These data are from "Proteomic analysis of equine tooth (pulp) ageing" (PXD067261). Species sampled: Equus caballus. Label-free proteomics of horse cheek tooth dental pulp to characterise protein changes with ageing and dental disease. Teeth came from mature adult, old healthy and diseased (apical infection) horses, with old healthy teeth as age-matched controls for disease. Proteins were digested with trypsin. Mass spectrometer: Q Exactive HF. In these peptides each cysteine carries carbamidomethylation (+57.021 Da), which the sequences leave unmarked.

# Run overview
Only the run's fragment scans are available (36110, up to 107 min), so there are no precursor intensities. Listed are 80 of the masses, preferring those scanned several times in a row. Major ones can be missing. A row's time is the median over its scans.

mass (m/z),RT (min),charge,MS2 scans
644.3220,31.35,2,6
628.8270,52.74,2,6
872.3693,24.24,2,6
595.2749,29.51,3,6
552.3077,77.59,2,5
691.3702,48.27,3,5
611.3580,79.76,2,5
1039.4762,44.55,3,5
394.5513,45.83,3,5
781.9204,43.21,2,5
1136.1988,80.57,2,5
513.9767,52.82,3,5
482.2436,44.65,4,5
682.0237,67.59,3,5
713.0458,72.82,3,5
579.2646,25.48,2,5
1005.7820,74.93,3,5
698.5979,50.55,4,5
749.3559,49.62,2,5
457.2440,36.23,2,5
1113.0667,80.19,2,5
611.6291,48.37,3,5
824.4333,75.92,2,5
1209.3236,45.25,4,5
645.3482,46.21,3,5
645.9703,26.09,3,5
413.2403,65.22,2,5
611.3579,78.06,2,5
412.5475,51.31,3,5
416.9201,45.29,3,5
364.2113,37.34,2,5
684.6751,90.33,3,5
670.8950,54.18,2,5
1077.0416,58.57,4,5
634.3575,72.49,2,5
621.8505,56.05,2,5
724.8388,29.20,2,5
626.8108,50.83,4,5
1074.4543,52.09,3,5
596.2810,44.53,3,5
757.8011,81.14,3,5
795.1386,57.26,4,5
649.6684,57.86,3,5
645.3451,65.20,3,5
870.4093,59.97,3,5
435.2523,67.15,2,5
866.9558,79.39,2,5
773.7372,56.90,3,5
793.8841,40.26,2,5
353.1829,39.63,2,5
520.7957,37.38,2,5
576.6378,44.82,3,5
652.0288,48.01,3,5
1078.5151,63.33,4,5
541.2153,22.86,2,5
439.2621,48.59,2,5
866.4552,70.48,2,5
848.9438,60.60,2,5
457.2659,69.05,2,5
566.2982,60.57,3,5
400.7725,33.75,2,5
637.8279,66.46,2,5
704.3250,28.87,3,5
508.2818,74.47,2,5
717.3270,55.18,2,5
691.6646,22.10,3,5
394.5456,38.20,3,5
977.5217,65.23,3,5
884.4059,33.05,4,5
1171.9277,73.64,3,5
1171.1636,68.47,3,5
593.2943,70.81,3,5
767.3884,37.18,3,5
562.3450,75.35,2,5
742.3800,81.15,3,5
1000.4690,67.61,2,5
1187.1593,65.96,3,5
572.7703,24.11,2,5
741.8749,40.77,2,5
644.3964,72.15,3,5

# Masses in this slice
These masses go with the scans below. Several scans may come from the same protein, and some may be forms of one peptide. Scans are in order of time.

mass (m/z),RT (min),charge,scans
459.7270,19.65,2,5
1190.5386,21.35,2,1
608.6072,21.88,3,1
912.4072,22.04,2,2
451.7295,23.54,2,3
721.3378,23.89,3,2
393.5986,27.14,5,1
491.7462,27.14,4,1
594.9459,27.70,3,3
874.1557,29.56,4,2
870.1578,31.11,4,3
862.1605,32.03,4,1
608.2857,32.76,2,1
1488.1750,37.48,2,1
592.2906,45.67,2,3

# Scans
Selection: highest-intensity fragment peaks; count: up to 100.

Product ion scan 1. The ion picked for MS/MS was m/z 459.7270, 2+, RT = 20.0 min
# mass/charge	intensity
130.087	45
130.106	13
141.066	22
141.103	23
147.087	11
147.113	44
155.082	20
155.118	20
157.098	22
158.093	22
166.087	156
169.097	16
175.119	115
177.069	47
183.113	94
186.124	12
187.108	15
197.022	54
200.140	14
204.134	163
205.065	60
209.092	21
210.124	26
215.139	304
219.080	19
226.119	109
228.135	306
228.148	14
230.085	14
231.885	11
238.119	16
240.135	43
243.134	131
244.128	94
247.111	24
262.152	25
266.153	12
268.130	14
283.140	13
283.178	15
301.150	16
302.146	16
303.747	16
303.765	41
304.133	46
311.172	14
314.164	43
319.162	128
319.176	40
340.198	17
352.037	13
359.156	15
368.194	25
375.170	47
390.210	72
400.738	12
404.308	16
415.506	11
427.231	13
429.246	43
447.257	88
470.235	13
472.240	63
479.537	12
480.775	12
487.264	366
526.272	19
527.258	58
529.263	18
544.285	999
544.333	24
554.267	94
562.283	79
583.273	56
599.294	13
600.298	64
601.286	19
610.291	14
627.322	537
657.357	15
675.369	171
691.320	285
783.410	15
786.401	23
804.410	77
Best hit: AGVM(+15.99)GPAGSR, probability 99%
From: Collagen type I alpha 2 chain (COL1A2, F6RTI8)
Fragment assignments:
m/z 175.119: y1+
m/z 262.152: y2+
m/z 319.176: y3+
m/z 390.210: y4+
m/z 487.264: y5+
m/z 544.285: y6+
m/z 691.320: y7+
m/z 228.135: b3+
m/z 375.170: b4+
m/z 158.093: y1-NH3+
m/z 302.146: y3-NH3+
m/z 470.235: y5-NH3+
m/z 526.272: y6-H2O+
m/z 527.258: y6-NH3+
m/z 627.322: y7-CH4SO+
m/z 783.410: y9-CH4SO+
m/z 210.124: b3-H2O+
m/z 311.172: b4-CH4SO+
m/z 368.194: b5-CH4SO+
m/z 200.140: a3+
m/z 141.103: PA-CO internal
m/z 155.082: GP internal
m/z 157.098: GV internal
m/z 169.097: PA internal
m/z 177.069: M(+15.99)G-CO internal
m/z 205.065: M(+15.99)G internal
m/z 226.119: GPA internal
m/z 247.111: VM(+15.99) internal
m/z 283.140: GPAG internal
m/z 304.133: GVM(+15.99) internal

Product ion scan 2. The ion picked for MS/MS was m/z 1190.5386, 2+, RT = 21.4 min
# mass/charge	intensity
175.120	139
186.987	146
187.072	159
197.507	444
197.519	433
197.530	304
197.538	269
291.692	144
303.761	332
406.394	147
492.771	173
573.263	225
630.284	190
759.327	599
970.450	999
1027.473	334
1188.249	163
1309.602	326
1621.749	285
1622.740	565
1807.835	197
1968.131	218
Best hit: GESGNKGEP(+15.99)GAAGPQGPP(+15.99)GPSGEEGK, probability 35%
From: Collagen type I alpha 2 chain (COL1A2, F6RTI8), if the peptide is right
Fragment assignments:
m/z 970.450: y10+
m/z 1027.473: y11+
m/z 1309.602: y14+
m/z 1621.749: y18+
m/z 187.072: b2+
m/z 573.263: b6+
m/z 630.284: b7+
m/z 759.327: b8+

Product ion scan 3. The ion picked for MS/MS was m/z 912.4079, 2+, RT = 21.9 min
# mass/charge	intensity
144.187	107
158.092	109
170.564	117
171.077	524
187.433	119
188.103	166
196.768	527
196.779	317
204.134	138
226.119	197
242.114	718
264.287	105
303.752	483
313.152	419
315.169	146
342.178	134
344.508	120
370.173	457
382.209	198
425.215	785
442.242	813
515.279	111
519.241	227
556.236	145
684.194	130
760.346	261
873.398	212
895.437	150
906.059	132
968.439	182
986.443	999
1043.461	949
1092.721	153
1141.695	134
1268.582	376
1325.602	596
Best hit: GEP(+15.99)GAAGPQGP(+15.99)P(+15.99)GPSGEEGK, probability 35%
From: Collagen type I alpha 2 chain (COL1A2, F6RTI8), if the peptide is right
Fragment assignments:
m/z 204.134: y2+
m/z 519.241: y5+
m/z 760.346: y8+
m/z 873.398: y9+
m/z 986.443: y10+
m/z 1043.461: y11+
m/z 1268.582: y13+
m/z 1325.602: y14+
m/z 556.236: b7+
m/z 315.169: y3-H2O+
m/z 968.439: y10-H2O+
m/z 226.119: AGP internal
m/z 242.114: P(+15.99)GA internal
m/z 313.152: P(+15.99)GAA internal
m/z 370.173: P(+15.99)GAAG internal

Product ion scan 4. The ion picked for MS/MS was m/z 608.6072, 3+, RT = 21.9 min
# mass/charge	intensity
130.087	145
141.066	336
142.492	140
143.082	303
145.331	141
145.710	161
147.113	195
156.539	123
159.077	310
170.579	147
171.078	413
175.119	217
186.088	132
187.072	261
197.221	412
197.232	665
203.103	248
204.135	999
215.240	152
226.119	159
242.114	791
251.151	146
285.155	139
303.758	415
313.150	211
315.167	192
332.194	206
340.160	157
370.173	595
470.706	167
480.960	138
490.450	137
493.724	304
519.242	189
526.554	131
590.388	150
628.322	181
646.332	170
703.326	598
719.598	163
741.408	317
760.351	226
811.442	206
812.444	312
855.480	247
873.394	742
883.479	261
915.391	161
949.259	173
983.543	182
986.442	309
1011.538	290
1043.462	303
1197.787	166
Best hit: GEP(+15.99)GAAGPQGP(+15.99)P(+15.99)GPSGEEGK, probability 35%
From: Collagen type I alpha 2 chain (COL1A2, F6RTI8), if the peptide is right
Fragment assignments:
m/z 147.113: y1+
m/z 204.135: y2+
m/z 519.242: y5+
m/z 703.326: y7+
m/z 760.351: y8+
m/z 873.394: y9+
m/z 986.442: y10+
m/z 493.724: y10++
m/z 1043.462: y11+
m/z 187.072: b2+
m/z 130.087: y1-NH3+
m/z 315.167: y3-H2O+
m/z 159.077: a2+
m/z 226.119: AGP internal
m/z 242.114: P(+15.99)GA internal
m/z 313.150: P(+15.99)GAA internal
m/z 340.160: GPQG internal
m/z 370.173: P(+15.99)GAAG internal

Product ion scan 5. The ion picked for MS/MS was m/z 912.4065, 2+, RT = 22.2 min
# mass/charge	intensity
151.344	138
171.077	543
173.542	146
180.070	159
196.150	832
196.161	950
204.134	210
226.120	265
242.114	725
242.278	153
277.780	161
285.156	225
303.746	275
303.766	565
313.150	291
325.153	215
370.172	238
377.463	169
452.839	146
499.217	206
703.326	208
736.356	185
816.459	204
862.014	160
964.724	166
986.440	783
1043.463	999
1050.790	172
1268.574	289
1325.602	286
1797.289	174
Best hit: GEP(+15.99)GAAGPQGP(+15.99)P(+15.99)GPSGEEGK, probability 35%
From: Collagen type I alpha 2 chain (COL1A2, F6RTI8), if the peptide is right
Fragment assignments:
m/z 204.134: y2+
m/z 703.326: y7+
m/z 986.440: y10+
m/z 1043.463: y11+
m/z 1268.574: y13+
m/z 1325.602: y14+
m/z 499.217: b6+
m/z 226.120: AGP internal
m/z 242.114: P(+15.99)GA internal
m/z 313.150: P(+15.99)GAA internal
m/z 370.172: P(+15.99)GAAG internal

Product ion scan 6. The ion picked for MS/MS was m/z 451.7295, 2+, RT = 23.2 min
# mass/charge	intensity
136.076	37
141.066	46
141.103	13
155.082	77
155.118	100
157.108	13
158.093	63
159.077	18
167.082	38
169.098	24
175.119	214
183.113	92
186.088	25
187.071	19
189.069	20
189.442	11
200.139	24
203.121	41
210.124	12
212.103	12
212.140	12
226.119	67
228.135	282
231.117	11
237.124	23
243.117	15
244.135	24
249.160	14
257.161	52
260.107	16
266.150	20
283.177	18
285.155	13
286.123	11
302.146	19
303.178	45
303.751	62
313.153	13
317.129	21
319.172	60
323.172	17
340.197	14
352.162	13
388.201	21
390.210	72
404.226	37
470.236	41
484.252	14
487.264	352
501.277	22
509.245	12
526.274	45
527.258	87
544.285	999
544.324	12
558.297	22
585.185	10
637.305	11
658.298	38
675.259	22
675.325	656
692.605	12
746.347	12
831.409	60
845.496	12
Against scan 1, this peptide measures about 16.00 Da lighter. Shared peaks include that scan's b3+, y1+, y3+, y4+, y5+ and y6+. Shifted by that mass: that scan's y7+ to 675.325.
Best hit: AGVMGPAGSR, probability 99%
From: Collagen type I alpha 2 chain (COL1A2, F6RTI8)
Fragment assignments:
m/z 175.119: y1+
m/z 319.172: y3+
m/z 390.210: y4+
m/z 487.264: y5+
m/z 244.135: y5++
m/z 544.285: y6+
m/z 675.325: y7+
m/z 831.409: y9+
m/z 228.135: b3+
m/z 157.108: y1-H2O+
m/z 158.093: y1-NH3+
m/z 302.146: y3-NH3+
m/z 470.236: y5-NH3+
m/z 526.274: y6-H2O+
m/z 527.258: y6-NH3+
m/z 658.298: y7-NH3+
m/z 210.124: b3-H2O+
m/z 200.139: a3+
m/z 141.103: PA-CO internal
m/z 155.082: GP internal
m/z 169.098: PA internal
m/z 189.069: MG internal
m/z 203.121: VM-CO internal
m/z 226.119: GPA internal
m/z 231.117: VM internal
m/z 286.123: MGP internal
m/z 313.153: PAGS internal

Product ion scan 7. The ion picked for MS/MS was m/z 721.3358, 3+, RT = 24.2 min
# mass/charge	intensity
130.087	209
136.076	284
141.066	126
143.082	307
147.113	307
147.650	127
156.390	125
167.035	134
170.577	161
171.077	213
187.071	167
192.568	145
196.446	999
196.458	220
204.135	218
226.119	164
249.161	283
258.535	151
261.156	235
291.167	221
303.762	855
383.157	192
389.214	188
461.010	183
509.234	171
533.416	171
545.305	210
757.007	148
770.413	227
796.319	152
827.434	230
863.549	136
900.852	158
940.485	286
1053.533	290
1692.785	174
Best hit: GAP(+15.99)GPDGNNGAQGP(+15.99)P(+15.99)GPQGVQGGK, probability 35%
From: Collagen type I alpha 2 chain (COL1A2, F6RTI8), if the peptide is right
Fragment assignments:
m/z 147.113: y1+
m/z 204.135: y2+
m/z 261.156: y3+
m/z 389.214: y4+
m/z 545.305: y6+
m/z 770.413: y8+
m/z 827.434: y9+
m/z 940.485: y10+
m/z 1053.533: y11+
m/z 796.319: b9+
m/z 130.087: y1-NH3+
m/z 383.157: P(+15.99)GPD internal
m/z 509.234: P(+15.99)P(+15.99)GPQ internal

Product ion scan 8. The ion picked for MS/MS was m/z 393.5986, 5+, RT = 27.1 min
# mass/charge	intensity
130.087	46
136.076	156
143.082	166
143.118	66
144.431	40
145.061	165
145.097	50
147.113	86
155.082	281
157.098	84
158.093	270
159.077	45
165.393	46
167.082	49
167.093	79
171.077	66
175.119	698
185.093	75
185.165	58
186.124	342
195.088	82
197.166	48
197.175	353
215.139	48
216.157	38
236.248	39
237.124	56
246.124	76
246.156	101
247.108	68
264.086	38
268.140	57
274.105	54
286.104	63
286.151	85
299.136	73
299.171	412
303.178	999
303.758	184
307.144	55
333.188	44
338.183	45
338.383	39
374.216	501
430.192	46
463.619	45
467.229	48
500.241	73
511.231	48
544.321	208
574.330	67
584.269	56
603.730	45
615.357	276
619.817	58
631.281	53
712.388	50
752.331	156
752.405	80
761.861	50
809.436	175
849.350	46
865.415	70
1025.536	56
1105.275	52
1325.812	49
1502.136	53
Best hit: not identified

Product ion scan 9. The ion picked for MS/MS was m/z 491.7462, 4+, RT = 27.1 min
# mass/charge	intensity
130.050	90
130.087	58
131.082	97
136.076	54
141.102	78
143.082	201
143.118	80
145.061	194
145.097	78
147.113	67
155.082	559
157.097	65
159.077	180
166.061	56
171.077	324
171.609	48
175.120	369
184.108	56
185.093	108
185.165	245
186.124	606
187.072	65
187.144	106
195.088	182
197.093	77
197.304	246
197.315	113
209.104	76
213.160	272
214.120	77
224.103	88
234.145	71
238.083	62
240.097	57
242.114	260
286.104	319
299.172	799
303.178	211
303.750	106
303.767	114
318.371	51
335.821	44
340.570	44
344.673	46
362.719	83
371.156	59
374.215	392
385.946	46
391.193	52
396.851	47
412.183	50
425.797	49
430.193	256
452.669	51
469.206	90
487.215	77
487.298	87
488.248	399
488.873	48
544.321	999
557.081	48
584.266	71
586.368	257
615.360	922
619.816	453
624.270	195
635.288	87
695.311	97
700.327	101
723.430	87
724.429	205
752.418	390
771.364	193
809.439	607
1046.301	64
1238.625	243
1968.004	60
Best hit: unknown

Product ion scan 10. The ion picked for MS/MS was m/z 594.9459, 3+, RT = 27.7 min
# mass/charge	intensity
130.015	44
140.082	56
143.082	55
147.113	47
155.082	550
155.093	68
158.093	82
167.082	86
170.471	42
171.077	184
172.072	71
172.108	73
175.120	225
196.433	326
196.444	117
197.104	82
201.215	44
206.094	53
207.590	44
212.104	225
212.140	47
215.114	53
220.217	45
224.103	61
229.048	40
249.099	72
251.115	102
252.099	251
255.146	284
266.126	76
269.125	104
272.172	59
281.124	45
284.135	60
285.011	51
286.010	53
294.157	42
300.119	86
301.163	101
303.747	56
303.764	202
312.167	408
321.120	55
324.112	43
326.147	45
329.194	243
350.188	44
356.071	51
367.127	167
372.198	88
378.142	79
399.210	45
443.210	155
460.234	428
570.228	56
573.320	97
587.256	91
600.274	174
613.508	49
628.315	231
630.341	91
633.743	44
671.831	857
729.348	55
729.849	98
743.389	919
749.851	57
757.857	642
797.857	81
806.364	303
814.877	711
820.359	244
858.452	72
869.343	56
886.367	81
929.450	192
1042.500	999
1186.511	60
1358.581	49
Best hit: GPNGDSGRP(+15.99)GEP(+15.99)GLMGPR, probability 90%
From: Collagen type I alpha 2 chain (COL1A2, F6RTI8)
Fragment assignments:
m/z 175.120: y1+
m/z 272.172: y2+
m/z 329.194: y3+
m/z 460.234: y4+
m/z 573.320: y5+
m/z 630.341: y6+
m/z 743.389: y7+
m/z 372.198: y7++
m/z 929.450: y9+
m/z 1042.500: y10+
m/z 628.315: y12++
m/z 671.831: y13++
m/z 729.348: y14++
m/z 757.857: y15++
m/z 814.877: y16++
m/z 155.082: b2+
m/z 269.125: b3+
m/z 326.147: b4+
m/z 158.093: y1-NH3+
m/z 255.146: y2-NH3+
m/z 312.167: y3-NH3+
m/z 443.210: y4-NH3+
m/z 806.364: y16-NH3++
m/z 251.115: b3-H2O+
m/z 252.099: b3-NH3+
m/z 143.082: P(+15.99)G-CO internal
m/z 171.077: P(+15.99)G internal
m/z 172.072: NG internal
m/z 212.104: PN internal
m/z 300.119: P(+15.99)GE internal
m/z 301.163: SGR internal

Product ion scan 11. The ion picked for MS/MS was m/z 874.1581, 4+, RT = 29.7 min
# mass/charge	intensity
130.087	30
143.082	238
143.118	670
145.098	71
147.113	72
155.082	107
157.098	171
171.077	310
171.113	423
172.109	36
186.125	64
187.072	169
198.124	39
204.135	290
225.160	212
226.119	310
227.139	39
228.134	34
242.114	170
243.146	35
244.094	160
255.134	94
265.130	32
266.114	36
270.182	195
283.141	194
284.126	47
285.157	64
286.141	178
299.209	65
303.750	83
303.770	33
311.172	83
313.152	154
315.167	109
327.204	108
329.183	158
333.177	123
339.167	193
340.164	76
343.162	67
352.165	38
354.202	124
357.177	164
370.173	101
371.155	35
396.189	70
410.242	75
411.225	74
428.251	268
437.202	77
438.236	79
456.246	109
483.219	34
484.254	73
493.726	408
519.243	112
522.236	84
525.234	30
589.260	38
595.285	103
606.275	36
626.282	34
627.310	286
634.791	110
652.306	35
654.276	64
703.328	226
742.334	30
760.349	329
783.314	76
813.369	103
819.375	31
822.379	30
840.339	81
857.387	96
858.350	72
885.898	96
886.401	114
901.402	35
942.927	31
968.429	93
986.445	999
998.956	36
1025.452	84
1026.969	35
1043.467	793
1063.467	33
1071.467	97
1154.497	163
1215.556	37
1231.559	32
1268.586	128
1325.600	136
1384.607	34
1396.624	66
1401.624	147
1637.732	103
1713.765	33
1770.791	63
Best hit: none found

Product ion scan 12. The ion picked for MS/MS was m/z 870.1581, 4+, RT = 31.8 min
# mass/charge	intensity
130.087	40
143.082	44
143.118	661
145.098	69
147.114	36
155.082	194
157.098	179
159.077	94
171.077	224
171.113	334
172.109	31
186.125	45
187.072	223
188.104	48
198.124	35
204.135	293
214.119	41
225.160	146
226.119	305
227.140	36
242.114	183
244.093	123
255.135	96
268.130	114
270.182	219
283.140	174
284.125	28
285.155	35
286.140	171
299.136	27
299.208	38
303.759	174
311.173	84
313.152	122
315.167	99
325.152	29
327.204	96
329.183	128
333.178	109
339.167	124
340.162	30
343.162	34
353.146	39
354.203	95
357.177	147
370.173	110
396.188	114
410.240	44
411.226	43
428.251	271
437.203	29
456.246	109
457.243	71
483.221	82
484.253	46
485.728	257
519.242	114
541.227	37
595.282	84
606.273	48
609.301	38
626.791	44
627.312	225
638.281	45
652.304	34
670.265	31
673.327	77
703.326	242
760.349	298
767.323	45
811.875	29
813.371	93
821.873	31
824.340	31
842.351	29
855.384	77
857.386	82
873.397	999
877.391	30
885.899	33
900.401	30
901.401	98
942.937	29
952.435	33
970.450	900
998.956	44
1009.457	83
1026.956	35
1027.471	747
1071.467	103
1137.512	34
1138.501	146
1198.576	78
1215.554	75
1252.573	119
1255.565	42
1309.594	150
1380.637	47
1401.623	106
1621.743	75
Best hit: unassigned

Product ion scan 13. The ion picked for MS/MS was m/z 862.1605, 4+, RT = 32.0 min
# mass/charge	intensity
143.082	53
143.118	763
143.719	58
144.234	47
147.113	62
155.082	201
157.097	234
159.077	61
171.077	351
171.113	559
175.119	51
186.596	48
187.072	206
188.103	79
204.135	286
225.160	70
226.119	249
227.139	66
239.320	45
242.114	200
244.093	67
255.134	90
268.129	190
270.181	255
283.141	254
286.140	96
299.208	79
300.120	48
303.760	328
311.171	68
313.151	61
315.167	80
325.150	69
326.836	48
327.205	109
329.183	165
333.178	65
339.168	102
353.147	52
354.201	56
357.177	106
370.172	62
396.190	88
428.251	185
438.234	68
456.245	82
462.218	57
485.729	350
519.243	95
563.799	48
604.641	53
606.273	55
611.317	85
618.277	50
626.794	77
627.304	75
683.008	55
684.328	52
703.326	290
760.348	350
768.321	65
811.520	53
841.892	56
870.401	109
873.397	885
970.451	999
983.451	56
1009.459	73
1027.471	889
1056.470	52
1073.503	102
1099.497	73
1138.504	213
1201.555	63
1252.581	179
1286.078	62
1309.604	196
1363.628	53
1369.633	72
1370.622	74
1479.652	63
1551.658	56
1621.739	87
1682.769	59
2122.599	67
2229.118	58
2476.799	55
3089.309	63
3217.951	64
Best hit: no reliable match

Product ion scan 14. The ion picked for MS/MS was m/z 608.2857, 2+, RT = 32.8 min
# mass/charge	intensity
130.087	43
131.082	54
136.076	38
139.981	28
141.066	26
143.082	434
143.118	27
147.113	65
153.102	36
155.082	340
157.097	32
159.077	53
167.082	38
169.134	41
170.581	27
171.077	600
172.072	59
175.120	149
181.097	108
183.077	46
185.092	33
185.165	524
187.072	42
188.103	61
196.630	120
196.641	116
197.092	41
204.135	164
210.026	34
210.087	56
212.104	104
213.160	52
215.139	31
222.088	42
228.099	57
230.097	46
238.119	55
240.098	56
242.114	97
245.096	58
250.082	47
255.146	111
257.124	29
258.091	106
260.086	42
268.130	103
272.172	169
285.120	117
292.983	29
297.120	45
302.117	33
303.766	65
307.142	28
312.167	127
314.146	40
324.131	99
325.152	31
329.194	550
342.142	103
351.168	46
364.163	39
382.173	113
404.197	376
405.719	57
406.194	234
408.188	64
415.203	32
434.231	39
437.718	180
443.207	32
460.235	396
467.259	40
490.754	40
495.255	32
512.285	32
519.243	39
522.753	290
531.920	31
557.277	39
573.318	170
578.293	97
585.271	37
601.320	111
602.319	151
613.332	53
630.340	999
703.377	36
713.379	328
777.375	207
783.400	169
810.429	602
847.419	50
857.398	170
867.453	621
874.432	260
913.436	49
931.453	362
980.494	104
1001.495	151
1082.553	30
Best hit: GGGP(+15.99)GPM(+15.99)GLMGPR, probability 90%
From: Collagen type I alpha 2 chain (COL1A2, F6RTI8)
Fragment assignments:
m/z 175.120: y1+
m/z 272.172: y2+
m/z 329.194: y3+
m/z 460.235: y4+
m/z 573.318: y5+
m/z 630.340: y6+
m/z 777.375: y7+
m/z 874.432: y8+
m/z 437.718: y8++
m/z 931.453: y9+
m/z 522.753: y10++
m/z 172.072: b3+
m/z 285.120: b4+
m/z 342.142: b5+
m/z 255.146: y2-NH3+
m/z 312.167: y3-NH3+
m/z 443.207: y4-NH3+
m/z 713.379: y7-CH4SO+
m/z 810.429: y8-CH4SO+
m/z 857.398: y8-NH3+
m/z 405.719: y8-CH4SO++
m/z 867.453: y9-CH4SO+
m/z 980.494: y10-CH4SO+
m/z 490.754: y10-CH4SO++
m/z 324.131: b5-H2O+
m/z 257.124: a4+
m/z 314.146: a5+
m/z 228.099: GGP(+15.99) internal
m/z 268.130: P(+15.99)GP internal
m/z 302.117: GPM(+15.99) internal
m/z 325.152: GP(+15.99)GP internal
m/z 415.203: PM(+15.99)GL internal
m/z 585.271: P(+15.99)GPM(+15.99)GL internal

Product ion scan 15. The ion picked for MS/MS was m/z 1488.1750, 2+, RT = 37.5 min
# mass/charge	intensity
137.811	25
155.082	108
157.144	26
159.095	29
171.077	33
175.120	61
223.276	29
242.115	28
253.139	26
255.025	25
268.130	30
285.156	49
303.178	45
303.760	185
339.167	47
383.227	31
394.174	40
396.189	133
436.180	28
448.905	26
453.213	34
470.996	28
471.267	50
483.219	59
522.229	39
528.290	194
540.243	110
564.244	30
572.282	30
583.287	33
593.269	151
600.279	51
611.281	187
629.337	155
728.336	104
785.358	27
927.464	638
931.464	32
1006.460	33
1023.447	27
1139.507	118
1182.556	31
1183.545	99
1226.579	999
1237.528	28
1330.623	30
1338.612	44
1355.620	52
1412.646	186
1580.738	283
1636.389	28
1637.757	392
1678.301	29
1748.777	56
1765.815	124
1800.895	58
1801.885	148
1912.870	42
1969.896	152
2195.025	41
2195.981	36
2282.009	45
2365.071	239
Best hit: GPP(+15.99)GASGAP(+15.99)GPQGFQGPAGEP(+15.99)GEP(+15.99)GQTGPAGAR, probability 35%
From: Collagen type I alpha 2 chain (COL1A2, F6RTI8), if the peptide is right
Fragment assignments:
m/z 175.120: y1+
m/z 303.178: y3+
m/z 471.267: y5+
m/z 528.290: y6+
m/z 629.337: y7+
m/z 927.464: y10+
m/z 1226.579: y13+
m/z 1355.620: y14+
m/z 1412.646: y15+
m/z 1580.738: y17+
m/z 1637.757: y18+
m/z 1765.815: y19+
m/z 1912.870: y20+
m/z 1969.896: y21+
m/z 2195.025: y23+
m/z 2365.071: y25+
m/z 155.082: b2+
m/z 268.130: b3+
m/z 396.189: b5+
m/z 483.219: b6+
m/z 540.243: b7+
m/z 611.281: b8+
m/z 1006.460: b12+
m/z 1338.612: b15+
m/z 1748.777: y19-NH3+
m/z 522.229: b7-H2O+
m/z 593.269: b8-H2O+
m/z 583.287: a8+
m/z 171.077: P(+15.99)G internal
m/z 242.115: P(+15.99)GA internal
m/z 339.167: PP(+15.99)GA internal
m/z 453.213: P(+15.99)GPQG internal
m/z 600.279: P(+15.99)GPQGF internal

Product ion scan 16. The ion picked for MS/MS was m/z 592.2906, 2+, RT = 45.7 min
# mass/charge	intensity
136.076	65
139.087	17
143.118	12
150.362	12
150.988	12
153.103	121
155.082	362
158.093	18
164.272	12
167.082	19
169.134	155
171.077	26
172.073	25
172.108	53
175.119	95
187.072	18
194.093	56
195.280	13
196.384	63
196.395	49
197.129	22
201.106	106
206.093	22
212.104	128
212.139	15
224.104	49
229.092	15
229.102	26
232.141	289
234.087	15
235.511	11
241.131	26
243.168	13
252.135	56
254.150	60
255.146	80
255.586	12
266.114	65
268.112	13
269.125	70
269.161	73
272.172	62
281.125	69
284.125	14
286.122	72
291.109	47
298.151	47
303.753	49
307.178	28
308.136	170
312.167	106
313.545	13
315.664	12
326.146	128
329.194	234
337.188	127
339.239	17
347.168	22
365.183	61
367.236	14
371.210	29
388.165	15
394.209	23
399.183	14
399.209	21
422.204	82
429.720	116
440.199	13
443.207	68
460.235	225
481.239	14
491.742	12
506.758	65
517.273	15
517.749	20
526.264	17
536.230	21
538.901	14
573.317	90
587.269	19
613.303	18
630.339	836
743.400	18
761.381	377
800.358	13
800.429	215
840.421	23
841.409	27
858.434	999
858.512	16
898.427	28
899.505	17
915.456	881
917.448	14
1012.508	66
Against scan 14, this peptide measures about 31.99 Da lighter. Recurring here: that scan's b3+, y1+, y2+, y3+, y4+, y5+ and y6+. Moved by the same mass, divided by the ion's charge: scan 14's y10++ to 506.758.
Best hit: GGGPGPMGLMGPR, probability 99%
From: Collagen type I alpha 2 chain (COL1A2, F6RTI8)
Fragment assignments:
m/z 175.119: y1+
m/z 272.172: y2+
m/z 329.194: y3+
m/z 460.235: y4+
m/z 573.317: y5+
m/z 630.339: y6+
m/z 761.381: y7+
m/z 858.434: y8+
m/z 429.720: y8++
m/z 915.456: y9+
m/z 1012.508: y10+
m/z 506.758: y10++
m/z 172.073: b3+
m/z 269.125: b4+
m/z 326.146: b5+
m/z 158.093: y1-NH3+
m/z 255.146: y2-NH3+
m/z 312.167: y3-NH3+
m/z 443.207: y4-NH3+
m/z 841.409: y8-NH3+
m/z 898.427: y9-NH3+
m/z 308.136: b5-H2O+
m/z 536.230: b7-H2O+
m/z 241.131: a4+
m/z 298.151: a5+
m/z 155.082: GP internal
m/z 201.106: PM-CO internal
m/z 212.104: GGP internal
m/z 229.102: PM internal
m/z 252.135: PGP internal
m/z 286.122: GPM internal
m/z 399.209: PMGL internal
m/z 440.199: PGPMG internal
m/z 587.269: PMGLMG internal

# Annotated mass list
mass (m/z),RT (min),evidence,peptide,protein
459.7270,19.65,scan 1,AGVM(+15.99)GPAGSR,COL1A2
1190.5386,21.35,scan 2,GESGNKGEP(+15.99)GAAGPQGPP(+15.99)GPSGEEGK (only a guess),"COL1A2, if the peptide is right"
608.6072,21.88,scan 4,GEP(+15.99)GAAGPQGP(+15.99)P(+15.99)GPSGEEGK (only a guess),"COL1A2, if the peptide is right"
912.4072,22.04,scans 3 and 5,GEP(+15.99)GAAGPQGP(+15.99)P(+15.99)GPSGEEGK (only a guess),"COL1A2, if the peptide is right"
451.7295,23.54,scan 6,AGVMGPAGSR,COL1A2
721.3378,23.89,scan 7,GAP(+15.99)GPDGNNGAQGP(+15.99)P(+15.99)GPQGVQGGK (only a guess),"COL1A2, if the peptide is right"
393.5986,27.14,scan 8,unlabelled,-
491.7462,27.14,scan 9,unlabelled,-
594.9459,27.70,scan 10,GPNGDSGRP(+15.99)GEP(+15.99)GLMGPR,COL1A2
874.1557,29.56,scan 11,unlabelled,-
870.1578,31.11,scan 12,unlabelled,-
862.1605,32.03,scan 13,unlabelled,-
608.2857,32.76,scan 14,GGGP(+15.99)GPM(+15.99)GLMGPR,COL1A2
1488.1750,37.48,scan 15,GPP(+15.99)GASGAP(+15.99)GPQGFQGPAGEP(+15.99)GEP(+15.99)GQTGPAGAR (only a guess),"COL1A2, if the peptide is right"
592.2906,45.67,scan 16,GGGPGPMGLMGPR,COL1A2

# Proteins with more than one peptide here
- Scans 1, 6, 10, 14 and 16: 3 peptides of Collagen type I alpha 2 chain (COL1A2, F6RTI8). These scans cover residues 85-97, 412-421 and 431-448 of its 1364 residues. Scans 2, 3, 4, 5, 7 and 15 may belong here too.